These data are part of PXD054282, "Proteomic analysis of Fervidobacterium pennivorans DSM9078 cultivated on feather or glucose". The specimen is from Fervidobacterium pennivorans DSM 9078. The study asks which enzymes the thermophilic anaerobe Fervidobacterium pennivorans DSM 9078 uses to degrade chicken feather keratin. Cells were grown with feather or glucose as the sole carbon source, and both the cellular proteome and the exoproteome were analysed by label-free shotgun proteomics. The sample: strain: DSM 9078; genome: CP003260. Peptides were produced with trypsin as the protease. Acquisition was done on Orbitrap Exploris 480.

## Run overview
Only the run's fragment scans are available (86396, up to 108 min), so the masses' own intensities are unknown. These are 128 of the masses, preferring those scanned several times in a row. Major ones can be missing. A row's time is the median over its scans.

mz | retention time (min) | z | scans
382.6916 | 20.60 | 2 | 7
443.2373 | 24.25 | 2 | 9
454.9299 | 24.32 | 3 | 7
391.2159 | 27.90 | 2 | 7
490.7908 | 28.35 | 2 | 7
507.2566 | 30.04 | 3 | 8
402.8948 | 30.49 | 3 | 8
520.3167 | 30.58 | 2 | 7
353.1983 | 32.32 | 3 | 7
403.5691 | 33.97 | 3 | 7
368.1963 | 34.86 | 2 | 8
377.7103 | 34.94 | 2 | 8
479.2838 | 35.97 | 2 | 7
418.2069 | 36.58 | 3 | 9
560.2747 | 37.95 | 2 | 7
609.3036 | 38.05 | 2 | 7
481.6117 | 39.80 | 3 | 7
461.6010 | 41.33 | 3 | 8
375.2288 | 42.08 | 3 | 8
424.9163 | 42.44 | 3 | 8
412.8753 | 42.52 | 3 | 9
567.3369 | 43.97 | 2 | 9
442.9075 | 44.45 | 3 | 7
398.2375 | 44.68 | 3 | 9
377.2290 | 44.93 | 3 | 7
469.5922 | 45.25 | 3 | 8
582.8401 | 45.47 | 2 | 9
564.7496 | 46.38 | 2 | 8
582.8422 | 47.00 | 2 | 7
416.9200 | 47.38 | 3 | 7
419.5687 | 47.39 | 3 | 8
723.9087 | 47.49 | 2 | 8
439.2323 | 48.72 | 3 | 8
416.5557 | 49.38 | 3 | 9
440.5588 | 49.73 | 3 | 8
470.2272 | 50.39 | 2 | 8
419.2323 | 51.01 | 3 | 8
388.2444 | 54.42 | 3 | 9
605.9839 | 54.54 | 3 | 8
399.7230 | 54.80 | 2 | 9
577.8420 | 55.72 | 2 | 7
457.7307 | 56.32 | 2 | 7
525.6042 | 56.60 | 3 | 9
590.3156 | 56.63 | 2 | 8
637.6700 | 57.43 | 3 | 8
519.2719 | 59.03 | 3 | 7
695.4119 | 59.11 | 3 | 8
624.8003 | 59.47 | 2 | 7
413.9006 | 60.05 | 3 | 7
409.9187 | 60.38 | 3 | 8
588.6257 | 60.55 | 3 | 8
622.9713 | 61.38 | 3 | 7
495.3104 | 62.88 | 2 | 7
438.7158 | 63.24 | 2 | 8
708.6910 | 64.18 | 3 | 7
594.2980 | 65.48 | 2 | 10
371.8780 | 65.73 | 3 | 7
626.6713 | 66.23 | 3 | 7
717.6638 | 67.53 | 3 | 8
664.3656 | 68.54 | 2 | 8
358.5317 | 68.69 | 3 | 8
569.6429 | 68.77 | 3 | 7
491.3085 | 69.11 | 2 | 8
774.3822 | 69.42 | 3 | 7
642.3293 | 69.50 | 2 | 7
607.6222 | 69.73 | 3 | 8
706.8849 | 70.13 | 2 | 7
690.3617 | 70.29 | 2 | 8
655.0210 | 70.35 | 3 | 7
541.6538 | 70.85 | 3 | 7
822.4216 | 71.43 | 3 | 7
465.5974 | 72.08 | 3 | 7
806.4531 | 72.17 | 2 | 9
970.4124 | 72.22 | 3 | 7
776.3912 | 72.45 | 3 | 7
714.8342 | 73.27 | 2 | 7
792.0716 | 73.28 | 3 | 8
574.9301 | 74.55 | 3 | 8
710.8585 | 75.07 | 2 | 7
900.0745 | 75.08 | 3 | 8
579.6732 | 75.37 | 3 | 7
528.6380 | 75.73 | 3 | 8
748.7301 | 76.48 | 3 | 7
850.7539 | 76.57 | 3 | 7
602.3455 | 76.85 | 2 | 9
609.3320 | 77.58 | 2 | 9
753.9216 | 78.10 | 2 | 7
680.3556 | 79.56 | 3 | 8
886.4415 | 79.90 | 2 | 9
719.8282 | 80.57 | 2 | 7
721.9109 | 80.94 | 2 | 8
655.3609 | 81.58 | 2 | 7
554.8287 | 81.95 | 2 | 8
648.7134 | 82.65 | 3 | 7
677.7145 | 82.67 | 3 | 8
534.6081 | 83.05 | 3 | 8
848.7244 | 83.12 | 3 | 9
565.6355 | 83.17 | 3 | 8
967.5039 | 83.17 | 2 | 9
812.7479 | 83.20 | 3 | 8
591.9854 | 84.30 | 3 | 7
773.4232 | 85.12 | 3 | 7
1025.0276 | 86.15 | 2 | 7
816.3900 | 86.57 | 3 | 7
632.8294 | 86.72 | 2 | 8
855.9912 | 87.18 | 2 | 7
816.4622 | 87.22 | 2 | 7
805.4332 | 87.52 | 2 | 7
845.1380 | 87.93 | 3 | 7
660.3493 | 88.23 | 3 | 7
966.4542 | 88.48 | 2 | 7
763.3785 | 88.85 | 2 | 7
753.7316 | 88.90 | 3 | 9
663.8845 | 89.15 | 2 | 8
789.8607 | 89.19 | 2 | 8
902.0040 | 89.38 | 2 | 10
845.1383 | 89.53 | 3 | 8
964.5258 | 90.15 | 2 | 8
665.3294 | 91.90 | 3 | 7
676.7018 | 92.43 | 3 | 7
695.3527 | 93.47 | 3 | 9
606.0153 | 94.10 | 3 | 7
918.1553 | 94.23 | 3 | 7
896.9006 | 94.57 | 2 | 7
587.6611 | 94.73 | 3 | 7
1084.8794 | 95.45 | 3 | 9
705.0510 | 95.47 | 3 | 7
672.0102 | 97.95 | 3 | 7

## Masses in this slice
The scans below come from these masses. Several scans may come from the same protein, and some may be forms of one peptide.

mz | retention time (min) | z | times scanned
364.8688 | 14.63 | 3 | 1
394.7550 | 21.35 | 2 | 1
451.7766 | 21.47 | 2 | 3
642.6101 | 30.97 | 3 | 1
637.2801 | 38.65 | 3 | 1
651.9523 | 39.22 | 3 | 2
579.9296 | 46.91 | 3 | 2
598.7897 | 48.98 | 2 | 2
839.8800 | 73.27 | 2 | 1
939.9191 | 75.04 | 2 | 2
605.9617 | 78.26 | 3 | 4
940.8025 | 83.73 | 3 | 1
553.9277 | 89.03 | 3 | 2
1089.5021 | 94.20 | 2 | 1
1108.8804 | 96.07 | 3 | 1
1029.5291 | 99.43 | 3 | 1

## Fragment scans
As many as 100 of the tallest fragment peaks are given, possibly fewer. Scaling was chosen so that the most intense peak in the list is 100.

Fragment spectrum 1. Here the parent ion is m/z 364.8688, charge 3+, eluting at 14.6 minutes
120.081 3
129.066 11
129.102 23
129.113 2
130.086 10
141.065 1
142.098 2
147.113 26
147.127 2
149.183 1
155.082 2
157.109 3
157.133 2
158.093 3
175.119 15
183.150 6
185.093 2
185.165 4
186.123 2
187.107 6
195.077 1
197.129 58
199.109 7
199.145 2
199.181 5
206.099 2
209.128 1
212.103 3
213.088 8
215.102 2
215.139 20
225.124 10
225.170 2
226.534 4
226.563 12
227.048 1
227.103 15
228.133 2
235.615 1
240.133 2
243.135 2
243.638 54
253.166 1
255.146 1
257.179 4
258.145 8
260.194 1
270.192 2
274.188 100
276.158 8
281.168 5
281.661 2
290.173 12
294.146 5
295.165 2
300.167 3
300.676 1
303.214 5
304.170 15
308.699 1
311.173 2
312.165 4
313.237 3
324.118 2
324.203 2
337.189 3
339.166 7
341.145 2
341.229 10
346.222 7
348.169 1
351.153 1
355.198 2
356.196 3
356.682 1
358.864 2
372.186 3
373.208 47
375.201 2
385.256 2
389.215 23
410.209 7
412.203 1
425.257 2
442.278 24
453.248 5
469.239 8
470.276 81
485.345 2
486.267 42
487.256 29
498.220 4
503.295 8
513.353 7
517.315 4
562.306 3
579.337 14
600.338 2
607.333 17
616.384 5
Annotated peaks:
129.113,a1
157.109,y1-H2O
158.093,y1-NH3
175.119,y1
185.093,PD-CO internal
187.107,DV-CO internal
213.088,PD internal
215.102,DV internal
243.638,y4(2+)
253.166,b2-NH3
270.192,b2
274.188,y2
295.165,b5-H2O(2+)
304.170,b5(2+)
312.165,y5(2+)
313.237,a3
324.203,b3-NH3
341.229,b3
358.864,precursor-H2O(3+)
372.186,y3-NH3
389.215,y3
410.209,b7(2+)
412.203,y7(2+)
442.278,a4
453.248,b4-NH3
469.239,y4-NH3
470.276,b4
486.267,y4
579.337,a5
607.333,b5
Leading candidate: RIAEHPDVR (confidence 99%)
From: Pyruvate synthase subunit PorA (Ferpe_1201, H9UCP6)

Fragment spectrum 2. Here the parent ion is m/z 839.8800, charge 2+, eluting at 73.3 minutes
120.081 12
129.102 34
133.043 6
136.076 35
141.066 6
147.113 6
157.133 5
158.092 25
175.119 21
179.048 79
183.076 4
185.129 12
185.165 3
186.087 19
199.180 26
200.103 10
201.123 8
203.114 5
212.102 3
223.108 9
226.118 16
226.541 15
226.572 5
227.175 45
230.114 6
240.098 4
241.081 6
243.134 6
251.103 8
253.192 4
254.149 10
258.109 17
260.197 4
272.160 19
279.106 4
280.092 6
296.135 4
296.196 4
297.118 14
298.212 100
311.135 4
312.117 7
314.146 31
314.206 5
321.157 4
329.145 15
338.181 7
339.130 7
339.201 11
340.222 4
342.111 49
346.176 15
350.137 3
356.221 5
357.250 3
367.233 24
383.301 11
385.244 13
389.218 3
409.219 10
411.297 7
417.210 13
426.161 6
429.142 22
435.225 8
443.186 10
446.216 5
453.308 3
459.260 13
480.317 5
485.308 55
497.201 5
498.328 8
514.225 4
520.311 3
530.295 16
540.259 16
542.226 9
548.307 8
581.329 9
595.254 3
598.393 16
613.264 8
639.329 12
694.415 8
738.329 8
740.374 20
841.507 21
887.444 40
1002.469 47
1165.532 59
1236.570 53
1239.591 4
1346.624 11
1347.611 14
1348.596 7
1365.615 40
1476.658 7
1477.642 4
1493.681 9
Annotated peaks:
120.081,Imm-F
136.076,Imm-Y
158.092,a2
175.119,y1
186.087,b2
296.135,b3-H2O
297.118,b3-NH3
311.135,AQE-H2O internal
314.146,b3
321.157,y2-NH3
329.145,AQE internal
338.181,y2
350.137,AYD internal
409.219,y3
426.161,b4-NH3
435.225,y7-H2O(2+)
443.186,b4
497.201,b5-NH3
514.225,b5
540.259,y4
639.329,y5
738.329,y12-H2O(2+)
740.374,y6
887.444,y7
1002.469,y8
1165.532,y9
1236.570,y10
1347.611,y11-H2O
1348.596,y11-NH3
1365.615,y11
1493.681,y12
Leading candidate: NAQEAYDFTVMAYR (confidence 99%)
From: Pyruvate synthase subunit PorA (Ferpe_1201, H9UCP6)

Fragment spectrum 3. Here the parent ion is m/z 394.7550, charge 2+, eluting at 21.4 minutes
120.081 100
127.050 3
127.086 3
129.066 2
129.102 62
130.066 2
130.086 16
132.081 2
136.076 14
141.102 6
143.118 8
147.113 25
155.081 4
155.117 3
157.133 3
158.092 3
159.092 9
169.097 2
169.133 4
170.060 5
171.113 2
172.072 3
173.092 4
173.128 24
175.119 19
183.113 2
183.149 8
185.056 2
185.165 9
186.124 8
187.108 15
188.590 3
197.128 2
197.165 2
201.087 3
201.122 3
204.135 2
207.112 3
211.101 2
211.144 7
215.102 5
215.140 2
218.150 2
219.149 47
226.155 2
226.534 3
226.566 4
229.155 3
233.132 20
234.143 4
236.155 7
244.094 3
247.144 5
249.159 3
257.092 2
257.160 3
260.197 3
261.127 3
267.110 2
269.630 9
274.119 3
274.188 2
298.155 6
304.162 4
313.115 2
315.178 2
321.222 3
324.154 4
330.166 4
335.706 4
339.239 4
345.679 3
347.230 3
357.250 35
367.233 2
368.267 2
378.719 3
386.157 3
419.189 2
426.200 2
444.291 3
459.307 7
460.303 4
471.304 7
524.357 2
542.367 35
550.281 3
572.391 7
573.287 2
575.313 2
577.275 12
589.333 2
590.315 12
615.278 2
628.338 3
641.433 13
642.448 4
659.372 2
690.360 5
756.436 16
Annotated peaks:
120.081,Imm-F
129.102,y1-H2O
130.086,y1-NH3
147.113,y1
219.149,a2
247.144,b2
260.197,y2
304.162,b3
321.222,y6(2+)
339.239,y3-H2O
357.250,y3
542.367,y5
641.433,y6
Leading candidate: FVGKPIK (confidence 98%)
From: Pyruvate synthase subunit PorA (Ferpe_1201, H9UCP6)

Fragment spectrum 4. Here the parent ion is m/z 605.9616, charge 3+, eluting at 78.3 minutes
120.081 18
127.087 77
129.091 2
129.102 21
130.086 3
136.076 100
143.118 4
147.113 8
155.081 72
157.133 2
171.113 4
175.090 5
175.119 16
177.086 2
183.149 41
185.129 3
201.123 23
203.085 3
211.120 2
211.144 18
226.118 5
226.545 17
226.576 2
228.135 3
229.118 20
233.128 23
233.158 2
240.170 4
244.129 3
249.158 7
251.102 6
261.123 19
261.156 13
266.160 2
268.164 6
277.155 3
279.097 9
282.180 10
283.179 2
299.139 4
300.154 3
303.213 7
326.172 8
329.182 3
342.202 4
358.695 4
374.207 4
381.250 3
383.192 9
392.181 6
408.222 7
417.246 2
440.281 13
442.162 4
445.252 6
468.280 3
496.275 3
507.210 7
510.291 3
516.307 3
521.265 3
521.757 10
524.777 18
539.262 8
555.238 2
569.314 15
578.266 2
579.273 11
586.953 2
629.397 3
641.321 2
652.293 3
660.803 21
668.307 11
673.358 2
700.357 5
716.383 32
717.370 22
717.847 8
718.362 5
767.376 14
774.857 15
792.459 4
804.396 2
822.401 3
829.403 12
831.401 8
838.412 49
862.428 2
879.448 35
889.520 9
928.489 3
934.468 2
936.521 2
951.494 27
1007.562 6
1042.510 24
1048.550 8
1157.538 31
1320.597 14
Annotated peaks:
120.081,Imm-F
127.087,a2
136.076,Imm-Y
155.081,b2
175.119,y1
183.149,PL-CO internal
201.123,LD-CO internal
211.144,PL internal
229.118,LD internal
240.170,a3
249.158,LY-CO internal
251.102,YD-CO internal
266.160,HK internal
268.164,b3
277.155,LY internal
279.097,YD internal
303.213,y2
326.172,PLD internal
342.202,LDL internal
358.695,y5(2+)
383.192,b4
392.181,DLY internal
442.162,YDY internal
468.280,a5
496.275,b5
507.210,DLYD internal
521.757,y7(2+)
569.314,y4
579.273,y8(2+)
586.953,y13(3+)
652.293,y9-NH3(2+)
660.803,y9(2+)
716.383,y5
774.857,y11(2+)
822.401,y12-H2O(2+)
831.401,y12(2+)
862.428,y6-NH3
879.448,y6
1042.510,y7
1157.538,y8
1320.597,y9
Leading candidate: GPLDLYDYYFEHKR (confidence 99%)
From: Pyruvate synthase subunit PorA (Ferpe_1201, H9UCP6)

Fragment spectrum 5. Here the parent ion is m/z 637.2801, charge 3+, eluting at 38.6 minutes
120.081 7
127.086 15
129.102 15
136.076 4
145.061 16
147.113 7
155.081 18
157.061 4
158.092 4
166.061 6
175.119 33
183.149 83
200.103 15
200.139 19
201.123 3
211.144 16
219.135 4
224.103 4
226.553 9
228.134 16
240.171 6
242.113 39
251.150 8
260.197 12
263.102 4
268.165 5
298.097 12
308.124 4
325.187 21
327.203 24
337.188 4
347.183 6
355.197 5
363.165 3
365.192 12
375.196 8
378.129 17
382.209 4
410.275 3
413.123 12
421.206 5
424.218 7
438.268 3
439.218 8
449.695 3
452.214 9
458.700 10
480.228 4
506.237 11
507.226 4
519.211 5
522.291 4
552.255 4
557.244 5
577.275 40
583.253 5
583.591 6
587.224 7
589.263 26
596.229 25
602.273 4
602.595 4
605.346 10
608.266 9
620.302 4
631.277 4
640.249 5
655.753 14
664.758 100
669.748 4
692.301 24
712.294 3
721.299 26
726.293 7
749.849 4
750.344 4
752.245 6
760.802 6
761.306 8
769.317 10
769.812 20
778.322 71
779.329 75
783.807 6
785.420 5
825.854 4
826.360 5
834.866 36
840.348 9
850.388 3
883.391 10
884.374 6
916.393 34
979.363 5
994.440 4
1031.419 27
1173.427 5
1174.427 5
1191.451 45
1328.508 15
Annotated peaks:
127.086,GP-CO internal
145.061,b2
155.081,GP internal
158.092,y1-NH3
175.119,y1
183.149,PI-CO internal
200.139,IN-CO internal
211.144,PI internal
224.103,b3-H2O
228.134,IN internal
242.113,b3
251.150,IH internal
268.165,GPI internal
298.097,HC(cam) internal
325.187,PIN internal
327.203,a4
337.188,b4-H2O
355.197,b4
365.192,NIH internal
375.196,y3
382.209,GPIN internal
413.123,HC(cam)D internal
438.268,PINI internal
449.695,y8-H2O(2+)
452.214,b5-NH3
458.700,y8(2+)
506.237,y4
557.244,b10-H2O(2+)
577.275,y5
587.224,y10-H2O(2+)
589.263,y15(3+)
596.229,y10(2+)
608.266,y16(3+)
631.277,precursor-H2O(3+)
655.753,y11-H2O(2+)
664.758,y11(2+)
692.301,y6
712.294,y12-H2O(2+)
721.299,y12(2+)
769.317,y13-H2O(2+)
769.812,y13-NH3(2+)
778.322,y13(2+)
779.329,y7
825.854,y14-H2O(2+)
826.360,y14-H2O(2+)+i
834.866,y14(2+)
883.391,y15(2+)
916.393,y8
994.440,b9
1031.419,y9
1174.427,y10-NH3
1191.451,y10
1328.508,y11
Leading candidate: SGPINIHC(cam)DHSDAMAER (confidence 99%)
From: Pyruvate synthase subunit PorA (Ferpe_1201, H9UCP6)

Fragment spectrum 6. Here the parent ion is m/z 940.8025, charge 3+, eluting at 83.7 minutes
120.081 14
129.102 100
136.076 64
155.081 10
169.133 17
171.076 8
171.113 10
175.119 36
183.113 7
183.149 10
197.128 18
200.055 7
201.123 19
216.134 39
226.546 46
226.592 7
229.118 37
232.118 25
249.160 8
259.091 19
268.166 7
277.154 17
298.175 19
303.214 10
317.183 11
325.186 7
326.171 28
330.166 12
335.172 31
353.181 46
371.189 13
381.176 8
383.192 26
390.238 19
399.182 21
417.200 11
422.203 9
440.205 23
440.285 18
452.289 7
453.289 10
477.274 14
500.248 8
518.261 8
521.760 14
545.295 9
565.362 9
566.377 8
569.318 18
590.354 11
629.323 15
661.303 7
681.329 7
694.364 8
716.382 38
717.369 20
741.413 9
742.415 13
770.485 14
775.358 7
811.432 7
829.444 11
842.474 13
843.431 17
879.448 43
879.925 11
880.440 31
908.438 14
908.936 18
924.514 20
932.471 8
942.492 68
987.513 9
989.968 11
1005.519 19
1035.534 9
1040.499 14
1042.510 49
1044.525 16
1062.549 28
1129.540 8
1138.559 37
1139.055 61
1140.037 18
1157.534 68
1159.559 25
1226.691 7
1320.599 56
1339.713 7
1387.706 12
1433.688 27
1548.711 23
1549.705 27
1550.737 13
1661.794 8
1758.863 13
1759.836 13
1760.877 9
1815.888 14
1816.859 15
Compared with scan 4, the neutral mass is about 1004.52 Da heavier. The peaks in common include that scan's y2, y4, y5, y6, y7, y7(2+), y8 and y9. Shifted by that mass: scan 4's b4 to 1387.706 (b13 here).
Annotated peaks:
120.081,Imm-F
136.076,Imm-Y
155.081,GP internal
169.133,PV-CO internal
175.119,y1
197.128,PV internal
201.123,a2
216.134,SK internal
229.118,b2
249.160,LY-CO internal
268.166,GPL internal
277.154,LY internal
298.175,PVT internal
303.214,y2
317.183,TSK internal
326.171,PLD internal
330.166,b3
383.192,GPLD internal
399.182,b4-H2O
417.200,b4
518.261,PVTYG internal
521.760,y7(2+)
545.295,b5
569.318,y4
694.364,b13(2+)
716.382,y5
741.413,b7
842.474,b8
879.448,y6
879.925,y13(2+)
908.438,y14(2+)
908.936,y14(2+)+i
987.513,b9-H2O
989.968,y15(2+)
1005.519,b9
1040.499,y16(2+)
1042.510,y7
1044.525,b10-H2O
1062.549,b10
1129.540,y18-H2O(2+)
1138.559,y18(2+)
1139.055,y18(2+)+i
1157.534,y8
1320.599,y9
1387.706,b13
1433.688,y10
1548.711,y11
1549.705,y11+i
1661.794,y12
1758.863,y13
1760.877,b16-H2O
1815.888,y14
Leading candidate: LDTSKPVTYGPLDLYDYYFEHKR (confidence 99%)
From: Pyruvate synthase subunit PorA (Ferpe_1201, H9UCP6)

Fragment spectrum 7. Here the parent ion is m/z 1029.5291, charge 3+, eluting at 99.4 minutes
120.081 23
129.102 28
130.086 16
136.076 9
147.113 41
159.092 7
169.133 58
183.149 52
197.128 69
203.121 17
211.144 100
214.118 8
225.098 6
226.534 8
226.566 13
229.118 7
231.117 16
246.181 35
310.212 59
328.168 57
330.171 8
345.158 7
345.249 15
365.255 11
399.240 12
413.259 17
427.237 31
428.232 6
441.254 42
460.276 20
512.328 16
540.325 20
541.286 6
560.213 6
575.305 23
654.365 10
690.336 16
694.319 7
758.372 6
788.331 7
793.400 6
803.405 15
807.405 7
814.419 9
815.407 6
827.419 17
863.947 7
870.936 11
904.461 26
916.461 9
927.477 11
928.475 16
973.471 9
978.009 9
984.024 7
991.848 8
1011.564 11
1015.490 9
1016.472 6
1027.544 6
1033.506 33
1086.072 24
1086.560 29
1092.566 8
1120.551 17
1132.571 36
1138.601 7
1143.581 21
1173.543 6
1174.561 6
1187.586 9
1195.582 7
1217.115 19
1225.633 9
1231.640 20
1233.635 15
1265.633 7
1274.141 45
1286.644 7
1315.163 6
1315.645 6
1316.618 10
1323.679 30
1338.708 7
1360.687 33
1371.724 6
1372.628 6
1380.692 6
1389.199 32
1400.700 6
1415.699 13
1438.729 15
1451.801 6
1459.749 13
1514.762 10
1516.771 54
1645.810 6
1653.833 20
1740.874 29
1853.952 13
Annotated peaks:
120.081,Imm-F
129.102,y1-H2O
130.086,y1-NH3
147.113,y1
169.133,PV-CO internal
183.149,a2
197.128,PV internal
203.121,VM-CO internal
211.144,b2
214.118,VN internal
225.098,SH internal
229.118,VE internal
231.117,VM internal
246.181,y2
310.212,b3
328.168,PVM internal
345.158,MVN internal
345.249,y3
413.259,a4
427.237,PVMV internal
441.254,b4
460.276,y4
512.328,a5
540.325,b5
575.305,y5
654.365,b6
690.336,y6
803.405,y7
814.419,b15(2+)
827.419,y15(2+)
863.947,b16(2+)
870.936,y16(2+)
904.461,y8
916.461,b8
927.477,y17(2+)
928.475,b17(2+)
973.471,b9
978.009,b18(2+)
984.024,y18(2+)
1015.490,y9-H2O
1016.472,y9-NH3
1027.544,b19(2+)
1033.506,y9
1086.072,y20(2+)
1120.551,b10
1132.571,y10
1143.581,y21(2+)
1217.115,y22(2+)
1231.640,y11
1233.635,b11
1265.633,y23-NH3(2+)
1274.141,y23(2+)
1315.163,y24-NH3(2+)
1323.679,y24(2+)
1360.687,y12
1380.692,y25-NH3(2+)
1389.199,y25(2+)
1438.729,y26(2+)
1459.749,y13
1516.771,y14
1653.833,y15
1740.874,y16
1853.952,y17
Leading candidate: LPVMVNFDGFIISHGVEVVETLDDDVVK (confidence 99%)
From: Pyruvate synthase subunit PorA (Ferpe_1201, H9UCP6)

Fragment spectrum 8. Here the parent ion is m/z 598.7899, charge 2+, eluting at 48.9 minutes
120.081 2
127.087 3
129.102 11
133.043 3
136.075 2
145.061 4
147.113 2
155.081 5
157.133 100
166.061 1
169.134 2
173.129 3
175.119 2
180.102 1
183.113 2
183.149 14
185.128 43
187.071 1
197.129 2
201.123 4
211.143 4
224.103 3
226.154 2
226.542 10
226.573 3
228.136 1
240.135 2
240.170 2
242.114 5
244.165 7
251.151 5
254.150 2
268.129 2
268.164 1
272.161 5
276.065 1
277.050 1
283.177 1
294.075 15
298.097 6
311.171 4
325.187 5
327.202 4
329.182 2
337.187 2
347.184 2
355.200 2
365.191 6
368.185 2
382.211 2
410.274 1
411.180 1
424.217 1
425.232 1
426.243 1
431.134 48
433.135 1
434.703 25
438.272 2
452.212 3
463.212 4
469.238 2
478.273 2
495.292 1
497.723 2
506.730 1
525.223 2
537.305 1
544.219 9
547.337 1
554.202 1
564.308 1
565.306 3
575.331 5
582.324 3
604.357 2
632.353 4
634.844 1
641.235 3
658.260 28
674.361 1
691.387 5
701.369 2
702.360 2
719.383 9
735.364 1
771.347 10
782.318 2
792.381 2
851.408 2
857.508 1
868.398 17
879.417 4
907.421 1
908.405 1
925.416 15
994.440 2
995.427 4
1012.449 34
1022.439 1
Annotated peaks:
127.087,GP-CO internal
133.043,Imm-C(cam)
145.061,SG internal
155.081,GP internal
157.133,a2
173.129,LS-CO internal
183.113,LS-H2O internal
183.149,PI-CO internal
185.128,b2
201.123,LS internal
211.143,PI internal
224.103,SGP-H2O internal
228.136,IN internal
242.114,SGP internal
244.165,a3
251.151,IH internal
254.150,b3-H2O
268.164,GPI internal
272.161,b3
276.065,y2-H2O
294.075,y2
298.097,HC(cam) internal
311.171,b4-H2O
325.187,PIN internal
329.182,b4
355.200,LSGP internal
365.191,NIH internal
382.211,GPIN internal
411.180,IHC(cam) internal
431.134,y3
434.703,y7(2+)
438.272,PINI internal
463.212,y8(2+)
497.723,y9-H2O(2+)
506.730,y9(2+)
525.223,NIHC(cam) internal
544.219,y4
575.331,PINIH internal
641.235,y5-NH3
658.260,y5
735.364,PINIHC(cam) internal
771.347,y6
868.398,y7
925.416,y8
994.440,y9-H2O
995.427,y9-NH3
1012.449,y9
Leading candidate: ALSGPINIHC(cam)D (confidence 99%)
From: Pyruvate synthase subunit PorA (Ferpe_1201, H9UCP6)

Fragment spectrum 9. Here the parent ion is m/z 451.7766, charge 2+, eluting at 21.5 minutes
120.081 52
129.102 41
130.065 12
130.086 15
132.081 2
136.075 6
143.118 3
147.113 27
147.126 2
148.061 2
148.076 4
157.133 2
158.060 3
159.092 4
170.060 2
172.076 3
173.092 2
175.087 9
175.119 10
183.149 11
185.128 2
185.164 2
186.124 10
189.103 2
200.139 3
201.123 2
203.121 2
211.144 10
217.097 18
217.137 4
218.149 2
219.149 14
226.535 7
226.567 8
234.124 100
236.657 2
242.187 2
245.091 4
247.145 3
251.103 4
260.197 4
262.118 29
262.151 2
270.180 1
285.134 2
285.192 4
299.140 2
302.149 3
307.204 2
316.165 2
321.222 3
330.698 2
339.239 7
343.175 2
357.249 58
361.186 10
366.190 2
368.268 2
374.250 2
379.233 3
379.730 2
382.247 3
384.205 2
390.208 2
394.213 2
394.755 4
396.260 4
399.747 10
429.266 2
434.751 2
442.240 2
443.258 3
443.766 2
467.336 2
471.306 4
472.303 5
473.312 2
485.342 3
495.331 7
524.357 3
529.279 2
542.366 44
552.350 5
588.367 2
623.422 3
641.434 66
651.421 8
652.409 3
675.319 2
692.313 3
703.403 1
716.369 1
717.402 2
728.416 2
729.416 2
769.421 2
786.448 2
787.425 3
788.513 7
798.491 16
Relative to scan 3, the neutral mass is about 114.04 Da heavier. Shared peaks include that scan's y1, y2, y3, y5, y6 and y6(2+). Shifted by that mass: scan 3's b2 to 361.186 (b3 here).
Annotated peaks:
120.081,Imm-F
129.102,y1-H2O
130.086,y1-NH3
147.113,y1
183.149,PI-CO internal
186.124,GK internal
211.144,PI internal
219.149,FV-CO internal
234.124,a2
242.187,y2-H2O
245.091,b2-NH3
247.145,FV internal
260.197,y2
262.118,b2
285.192,VGK internal
321.222,y6(2+)
339.239,y3-H2O
343.175,b3-H2O
357.249,y3
361.186,b3
382.247,VGKP internal
394.755,y7(2+)
396.260,GKPI internal
467.336,y4-H2O
485.342,y4
529.279,b5-NH3
542.366,y5
641.434,y6
Leading candidate: NFVGKPIK (confidence 99%)
From: Pyruvate synthase subunit PorA (Ferpe_1201, H9UCP6)

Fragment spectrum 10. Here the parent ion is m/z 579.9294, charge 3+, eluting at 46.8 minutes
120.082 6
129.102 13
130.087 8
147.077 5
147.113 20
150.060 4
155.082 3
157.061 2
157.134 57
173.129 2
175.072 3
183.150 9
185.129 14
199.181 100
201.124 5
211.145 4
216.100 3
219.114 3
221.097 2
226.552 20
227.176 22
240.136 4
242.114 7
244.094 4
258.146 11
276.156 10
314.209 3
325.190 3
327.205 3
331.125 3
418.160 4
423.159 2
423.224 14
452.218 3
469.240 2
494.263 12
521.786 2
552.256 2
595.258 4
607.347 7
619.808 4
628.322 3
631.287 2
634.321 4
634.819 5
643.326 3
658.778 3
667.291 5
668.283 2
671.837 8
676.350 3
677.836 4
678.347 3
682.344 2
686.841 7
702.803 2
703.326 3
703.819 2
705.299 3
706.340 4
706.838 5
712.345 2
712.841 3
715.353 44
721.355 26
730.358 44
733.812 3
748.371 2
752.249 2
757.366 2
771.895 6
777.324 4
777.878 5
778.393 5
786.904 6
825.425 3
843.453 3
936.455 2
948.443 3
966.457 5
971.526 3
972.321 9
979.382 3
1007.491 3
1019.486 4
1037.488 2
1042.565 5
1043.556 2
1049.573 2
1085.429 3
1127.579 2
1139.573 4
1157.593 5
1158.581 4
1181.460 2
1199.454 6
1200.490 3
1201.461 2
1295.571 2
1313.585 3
Against scan 8, this peptide measures about 541.20 Da heavier. Shared peaks include scan 8's b2. Moved by the same mass, divided by the ion's charge: that scan's y3 to 972.321 (y8 here), y4 to 1085.429 (y9 here), y5 to 1199.454 (y10 here), y7(2+) to 705.299 (y12(2+) here), y8(2+) to 733.812 (y13(2+) here).
Annotated peaks:
150.060,y1
157.134,a2
185.129,b2
221.097,y2
423.159,y4
705.299,y12(2+)
733.812,y13(2+)
777.324,y14(2+)
972.321,y8
1085.429,y9
1181.460,y10-H2O
1199.454,y10
Leading candidate: ALSGPINIHC(cam)DHSDAM (confidence 80%)
From: Pyruvate synthase subunit PorA (Ferpe_1201, H9UCP6), if the peptide is right

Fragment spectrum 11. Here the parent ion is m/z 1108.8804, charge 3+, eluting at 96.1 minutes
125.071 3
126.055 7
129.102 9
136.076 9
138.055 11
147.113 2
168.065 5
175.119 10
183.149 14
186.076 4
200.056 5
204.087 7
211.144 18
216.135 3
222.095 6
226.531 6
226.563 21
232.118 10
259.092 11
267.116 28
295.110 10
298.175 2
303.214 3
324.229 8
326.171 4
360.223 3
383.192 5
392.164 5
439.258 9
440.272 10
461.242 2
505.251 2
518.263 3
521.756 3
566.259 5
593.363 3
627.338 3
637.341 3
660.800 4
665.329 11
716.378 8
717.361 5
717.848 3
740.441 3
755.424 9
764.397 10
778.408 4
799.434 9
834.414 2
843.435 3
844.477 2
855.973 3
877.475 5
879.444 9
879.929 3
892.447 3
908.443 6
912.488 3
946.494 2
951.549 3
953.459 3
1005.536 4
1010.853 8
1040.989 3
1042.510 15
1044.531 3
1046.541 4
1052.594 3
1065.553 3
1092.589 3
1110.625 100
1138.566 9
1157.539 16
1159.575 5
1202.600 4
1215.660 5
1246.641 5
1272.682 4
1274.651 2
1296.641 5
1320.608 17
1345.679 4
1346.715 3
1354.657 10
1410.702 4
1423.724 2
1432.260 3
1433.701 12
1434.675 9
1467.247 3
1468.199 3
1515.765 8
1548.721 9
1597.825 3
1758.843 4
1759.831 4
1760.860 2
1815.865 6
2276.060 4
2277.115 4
Against scan 6, this peptide measures about 504.23 Da heavier. Shared peaks include scan 6's y9, y10, y11, y13, y13(2+), y14, y14(2+) and y18(2+). Moved by the same mass, divided by the ion's charge: that scan's b3 to 834.414 (b7 here), b8 to 1346.715 (b12 here), b13(2+) to 946.494 (b17(2+) here).
Annotated peaks:
136.076,Imm-Y
175.119,y1
267.116,a2
295.110,b2
298.175,PVT internal
303.214,y2
324.229,PLL internal
326.171,PLD internal
383.192,GPLD internal
392.164,b3
439.258,PLLD internal
440.272,y3
461.242,PVTY internal
505.251,b4
518.263,PVTYG internal
521.756,y7(2+)
627.338,PLLDTS internal
660.800,y9(2+)
665.329,b12-NH3(2+)
716.378,y5
834.414,b7
879.444,y6
879.929,y13(2+)
908.443,y14(2+)
946.494,b17(2+)
1010.853,y25(3+)
1042.510,y7
1138.566,y18(2+)
1157.539,y8
1202.600,y19(2+)
1296.641,y21(2+)
1320.608,y9
1346.715,b12
1410.702,y23(2+)
1433.701,y10
1434.675,b24-NH3(2+)
1467.247,y24(2+)
1515.765,y25(2+)
1548.721,y11
1758.843,y13
1815.865,y14
2276.060,y18
Leading candidate: MYPLLDTSKPVTYGPLDLYDYYFEHKR (confidence 99%)
From: Pyruvate synthase subunit PorA (Ferpe_1201, H9UCP6)

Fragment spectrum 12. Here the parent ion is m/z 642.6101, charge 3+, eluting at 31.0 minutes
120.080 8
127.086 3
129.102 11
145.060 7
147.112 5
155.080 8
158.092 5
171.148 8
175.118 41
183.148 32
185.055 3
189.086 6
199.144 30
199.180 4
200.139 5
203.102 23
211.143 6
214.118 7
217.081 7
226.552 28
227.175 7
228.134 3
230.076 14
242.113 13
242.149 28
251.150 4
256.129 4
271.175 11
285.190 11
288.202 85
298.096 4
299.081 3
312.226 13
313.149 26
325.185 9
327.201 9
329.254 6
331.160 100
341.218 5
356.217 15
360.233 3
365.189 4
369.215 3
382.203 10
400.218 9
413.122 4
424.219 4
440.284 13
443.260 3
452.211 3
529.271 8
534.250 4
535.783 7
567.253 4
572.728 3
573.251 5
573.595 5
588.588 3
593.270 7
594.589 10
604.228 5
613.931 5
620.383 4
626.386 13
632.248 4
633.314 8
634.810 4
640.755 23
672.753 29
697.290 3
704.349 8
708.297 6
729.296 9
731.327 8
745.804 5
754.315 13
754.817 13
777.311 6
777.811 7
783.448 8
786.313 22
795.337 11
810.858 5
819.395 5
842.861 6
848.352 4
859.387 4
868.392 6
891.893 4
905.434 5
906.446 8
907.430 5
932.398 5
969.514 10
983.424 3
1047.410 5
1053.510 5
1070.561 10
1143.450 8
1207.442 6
Relative to scan 5, the neutral mass is about 15.99 Da heavier. Shared peaks include that scan's b2, b3 and y1. Moved by the same mass: that scan's y5 to 593.270, y6 to 708.297, y7 to 795.337, y8 to 932.398, y9 to 1047.410.
Annotated peaks:
145.060,b2
158.092,y1-NH3
175.118,y1
214.118,a3
242.113,b3
452.211,b5-NH3
529.271,y5-CH4SO
593.270,y5
594.589,y15(3+)
604.228,y10(2+)
640.755,y11-CH4SO(2+)
672.753,y11(2+)
708.297,y6
729.296,y12(2+)
731.327,y7-CH4SO
754.315,y13-CH4SO(2+)
754.817,y13-CH4SO(2+)+i
777.311,y7-H2O
777.811,y13-NH3(2+)
786.313,y13(2+)
795.337,y7
810.858,y14-CH4SO(2+)
842.861,y14(2+)
868.392,y8-CH4SO
932.398,y8
1047.410,y9
1143.450,y10-CH4SO
1207.442,y10
Leading candidate: SGPINIHC(cam)DHSDAM(ox)AER (confidence 99%)
From: Pyruvate synthase subunit PorA (Ferpe_1201, H9UCP6)

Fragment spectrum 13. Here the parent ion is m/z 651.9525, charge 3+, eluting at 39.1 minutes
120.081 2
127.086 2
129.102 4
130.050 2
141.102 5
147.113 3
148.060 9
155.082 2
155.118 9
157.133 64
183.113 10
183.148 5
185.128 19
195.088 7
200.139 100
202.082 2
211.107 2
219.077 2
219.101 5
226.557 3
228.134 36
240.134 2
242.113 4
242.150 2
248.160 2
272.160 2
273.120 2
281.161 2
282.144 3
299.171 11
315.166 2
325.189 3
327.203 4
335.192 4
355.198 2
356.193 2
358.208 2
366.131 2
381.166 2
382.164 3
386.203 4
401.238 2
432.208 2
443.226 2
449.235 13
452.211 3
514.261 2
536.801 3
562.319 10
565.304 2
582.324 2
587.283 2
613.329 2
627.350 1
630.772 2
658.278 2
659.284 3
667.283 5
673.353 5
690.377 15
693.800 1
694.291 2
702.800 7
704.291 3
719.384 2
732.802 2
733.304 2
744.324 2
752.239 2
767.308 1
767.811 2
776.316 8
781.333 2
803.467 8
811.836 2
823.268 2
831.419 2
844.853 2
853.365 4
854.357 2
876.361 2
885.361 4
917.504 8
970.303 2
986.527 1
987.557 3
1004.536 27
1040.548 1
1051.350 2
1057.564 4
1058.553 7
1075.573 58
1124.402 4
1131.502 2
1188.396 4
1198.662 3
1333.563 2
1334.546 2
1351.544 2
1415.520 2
Relative to scan 8, the neutral mass is about 757.27 Da heavier. Recurring here: that scan's b2 and b3. Moved by the same mass, divided by the ion's charge: that scan's y2 to 1051.350 (y9 here), y3 to 1188.396 (y10 here), y5 to 1415.520 (y12 here), y9(2+) to 885.361 (y16(2+) here).
Annotated peaks:
130.050,y1-H2O
148.060,y1
157.133,a2
185.128,b2
219.101,y2
272.160,b3
366.131,y3
853.365,y16-CH4SO(2+)
876.361,y16-H2O(2+)
885.361,y16(2+)
1051.350,y9
1124.402,y10-CH4SO
1188.396,y10
1415.520,y12
Leading candidate: ALSGPINIHC(cam)DHSDAM(ox)AE (confidence 80%)
From: Pyruvate synthase subunit PorA (Ferpe_1201, H9UCP6), if the peptide is right

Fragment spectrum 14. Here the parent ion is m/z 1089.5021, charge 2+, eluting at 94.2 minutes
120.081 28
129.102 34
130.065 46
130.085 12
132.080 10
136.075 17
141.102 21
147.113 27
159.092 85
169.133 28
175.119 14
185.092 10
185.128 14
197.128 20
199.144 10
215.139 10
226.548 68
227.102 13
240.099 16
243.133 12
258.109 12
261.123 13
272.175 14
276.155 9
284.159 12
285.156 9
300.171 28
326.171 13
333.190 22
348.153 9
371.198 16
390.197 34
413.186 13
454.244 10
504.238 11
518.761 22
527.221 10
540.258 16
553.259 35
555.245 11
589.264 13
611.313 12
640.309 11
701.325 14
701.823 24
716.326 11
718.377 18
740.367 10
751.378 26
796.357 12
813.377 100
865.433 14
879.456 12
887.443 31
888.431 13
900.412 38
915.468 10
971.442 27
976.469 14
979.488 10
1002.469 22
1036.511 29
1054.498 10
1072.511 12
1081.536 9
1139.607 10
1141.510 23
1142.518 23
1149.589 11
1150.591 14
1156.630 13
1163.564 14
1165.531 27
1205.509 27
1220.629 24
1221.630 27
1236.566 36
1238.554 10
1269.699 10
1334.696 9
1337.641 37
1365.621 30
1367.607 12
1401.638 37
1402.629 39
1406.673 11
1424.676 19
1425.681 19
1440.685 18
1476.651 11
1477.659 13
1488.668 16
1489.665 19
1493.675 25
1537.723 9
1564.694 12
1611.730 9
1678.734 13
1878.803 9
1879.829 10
Against scan 2, this peptide measures about 499.24 Da heavier. Shared peaks include that scan's y4, y6, y7, y8, y9, y10, y11 and y12. Shifted by that mass: that scan's b3 to 813.377 (b7 here).
Annotated peaks:
120.081,Imm-F
136.075,Imm-Y
159.092,Imm-W
175.119,y1
272.175,a2
300.171,b2
540.258,y4
740.367,y6
796.357,b7-NH3
813.377,b7
887.443,y7
1002.469,y8
1165.531,y9
1236.566,y10
1365.621,y11
1476.651,y12-NH3
1477.659,y12-NH3+i
1493.675,y12
1564.694,y13
1678.734,y14
1878.803,y16
Leading candidate: LWAENAQEAYDFTVMAYR (confidence 99%)
From: Pyruvate synthase subunit PorA (Ferpe_1201, H9UCP6)

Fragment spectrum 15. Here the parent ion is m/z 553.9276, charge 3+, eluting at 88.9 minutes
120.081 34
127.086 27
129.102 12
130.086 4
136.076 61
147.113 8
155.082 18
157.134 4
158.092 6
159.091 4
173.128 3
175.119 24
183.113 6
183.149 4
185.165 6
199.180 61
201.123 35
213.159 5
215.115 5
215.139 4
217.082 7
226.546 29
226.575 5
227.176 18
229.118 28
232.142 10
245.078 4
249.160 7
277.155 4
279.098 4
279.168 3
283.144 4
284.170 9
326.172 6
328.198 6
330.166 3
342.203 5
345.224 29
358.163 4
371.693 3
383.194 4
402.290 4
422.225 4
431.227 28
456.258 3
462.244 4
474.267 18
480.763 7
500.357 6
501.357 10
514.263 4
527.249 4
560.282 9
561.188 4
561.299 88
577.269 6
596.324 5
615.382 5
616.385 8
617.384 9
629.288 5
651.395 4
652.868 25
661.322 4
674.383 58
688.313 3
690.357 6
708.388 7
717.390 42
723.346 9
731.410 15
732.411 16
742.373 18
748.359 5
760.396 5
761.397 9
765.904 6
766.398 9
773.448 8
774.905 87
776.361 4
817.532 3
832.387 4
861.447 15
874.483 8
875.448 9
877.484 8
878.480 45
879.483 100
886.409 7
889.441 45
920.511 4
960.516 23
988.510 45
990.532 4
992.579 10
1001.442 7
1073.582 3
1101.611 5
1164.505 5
Relative to scan 4, this peptide measures about 156.10 Da lighter. Shared peaks include scan 4's b2 and b4. Moved by the same mass: that scan's y2 to 147.113 (y1 here), y5 to 560.282 (y4 here), y6 to 723.346 (y5 here), y7 to 886.409 (y6 here), y8 to 1001.442 (y7 here).
Annotated peaks:
120.081,Imm-F
127.086,a2
129.102,y1-H2O
130.086,y1-NH3
136.076,Imm-Y
147.113,y1
155.082,b2
284.170,y2
383.194,b4
560.282,y4
723.346,y5
886.409,y6
1001.442,y7
1164.505,y8
Leading candidate: GPLDLYDYYFEHK (confidence 90%)
From: Pyruvate synthase subunit PorA (Ferpe_1201, H9UCP6)

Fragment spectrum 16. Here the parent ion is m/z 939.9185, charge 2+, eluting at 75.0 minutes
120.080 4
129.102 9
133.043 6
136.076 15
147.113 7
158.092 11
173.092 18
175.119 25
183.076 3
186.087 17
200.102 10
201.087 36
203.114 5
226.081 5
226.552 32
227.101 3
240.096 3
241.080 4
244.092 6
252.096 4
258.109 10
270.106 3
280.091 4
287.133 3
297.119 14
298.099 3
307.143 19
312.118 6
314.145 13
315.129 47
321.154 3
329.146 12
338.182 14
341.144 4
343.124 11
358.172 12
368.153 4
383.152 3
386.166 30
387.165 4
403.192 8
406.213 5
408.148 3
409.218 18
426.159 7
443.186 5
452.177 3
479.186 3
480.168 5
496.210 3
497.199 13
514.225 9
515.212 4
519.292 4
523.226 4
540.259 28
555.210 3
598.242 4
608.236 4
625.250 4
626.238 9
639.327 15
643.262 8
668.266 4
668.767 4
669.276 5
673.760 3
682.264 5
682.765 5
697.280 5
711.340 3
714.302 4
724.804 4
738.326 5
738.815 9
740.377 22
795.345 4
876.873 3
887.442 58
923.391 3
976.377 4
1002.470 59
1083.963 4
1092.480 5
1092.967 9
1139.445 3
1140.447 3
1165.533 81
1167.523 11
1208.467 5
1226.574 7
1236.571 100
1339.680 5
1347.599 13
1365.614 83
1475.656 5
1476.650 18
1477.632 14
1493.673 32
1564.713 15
Relative to scan 2, the neutral mass is about 200.08 Da heavier. Recurring here: scan 2's y5, y6, y7, y8, y9, y10, y11 and y12. Shifted by that mass: scan 2's b2 to 386.166 (b4 here), b3 to 514.225 (b5 here), b4 to 643.262 (b6 here), b5 to 714.302 (b7 here).
Annotated peaks:
120.080,Imm-F
136.076,Imm-Y
158.092,y1-NH3
173.092,a2
175.119,y1
183.076,b2-H2O
186.087,NA internal
200.102,AQ internal
201.087,b2
226.081,EN-H2O internal
240.096,QE-H2O internal
244.092,EN internal
258.109,QE internal
287.133,a3
297.119,b3-H2O
298.099,b3-NH3
314.145,NAQ internal
315.129,b3
321.154,y2-NH3
329.146,AQE internal
338.182,y2
358.172,a4
368.153,b4-H2O
386.166,b4
409.218,y3
443.186,ENAQ internal
496.210,b5-H2O
497.199,b5-NH3
514.225,b5
540.259,y4
625.250,b6-H2O
626.238,b6-NH3
639.327,y5
643.262,b6
697.280,b7-NH3
714.302,b7
740.377,y6
887.442,y7
1002.470,y8
1165.533,y9
1236.571,y10
1347.599,y11-H2O
1365.614,y11
1475.656,y12-H2O
1476.650,y12-NH3
1493.673,y12
1564.713,y13
Leading candidate: AENAQEAYDFTVMAYR (confidence 99%)
From: Pyruvate synthase subunit PorA (Ferpe_1201, H9UCP6)

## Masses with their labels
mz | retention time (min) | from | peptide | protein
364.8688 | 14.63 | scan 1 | RIAEHPDVR | Pyruvate synthase subunit PorA (H9UCP6)
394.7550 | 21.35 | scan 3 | FVGKPIK | Pyruvate synthase subunit PorA (H9UCP6)
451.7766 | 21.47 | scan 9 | NFVGKPIK | Pyruvate synthase subunit PorA (H9UCP6)
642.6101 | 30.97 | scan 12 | SGPINIHC(cam)DHSDAM(ox)AER | Pyruvate synthase subunit PorA (H9UCP6)
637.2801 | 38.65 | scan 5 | SGPINIHC(cam)DHSDAMAER | Pyruvate synthase subunit PorA (H9UCP6)
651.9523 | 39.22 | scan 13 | ALSGPINIHC(cam)DHSDAM(ox)AE (uncertain) | Pyruvate synthase subunit PorA (H9UCP6), if the peptide is right
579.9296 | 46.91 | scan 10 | ALSGPINIHC(cam)DHSDAM (uncertain) | Pyruvate synthase subunit PorA (H9UCP6), if the peptide is right
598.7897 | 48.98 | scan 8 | ALSGPINIHC(cam)D | Pyruvate synthase subunit PorA (H9UCP6)
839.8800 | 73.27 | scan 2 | NAQEAYDFTVMAYR | Pyruvate synthase subunit PorA (H9UCP6)
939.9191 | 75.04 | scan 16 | AENAQEAYDFTVMAYR | Pyruvate synthase subunit PorA (H9UCP6)
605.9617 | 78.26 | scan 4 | GPLDLYDYYFEHKR | Pyruvate synthase subunit PorA (H9UCP6)
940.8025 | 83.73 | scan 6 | LDTSKPVTYGPLDLYDYYFEHKR | Pyruvate synthase subunit PorA (H9UCP6)
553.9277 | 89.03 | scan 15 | GPLDLYDYYFEHK | Pyruvate synthase subunit PorA (H9UCP6)
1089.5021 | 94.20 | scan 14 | LWAENAQEAYDFTVMAYR | Pyruvate synthase subunit PorA (H9UCP6)
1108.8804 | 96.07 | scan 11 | MYPLLDTSKPVTYGPLDLYDYYFEHKR | Pyruvate synthase subunit PorA (H9UCP6)
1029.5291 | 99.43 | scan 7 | LPVMVNFDGFIISHGVEVVETLDDDVVK | Pyruvate synthase subunit PorA (H9UCP6)

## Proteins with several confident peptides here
- Scans 1, 2, 3, 4, 5, 6, 7, 8, 9, 11, 12, 14, 15 and 16: 13 peptides of Pyruvate synthase subunit PorA (Ferpe_1201, H9UCP6). These scans cover residues 110-128 and 135-223 of its 389 residues. Scans 10 and 13 may belong here too.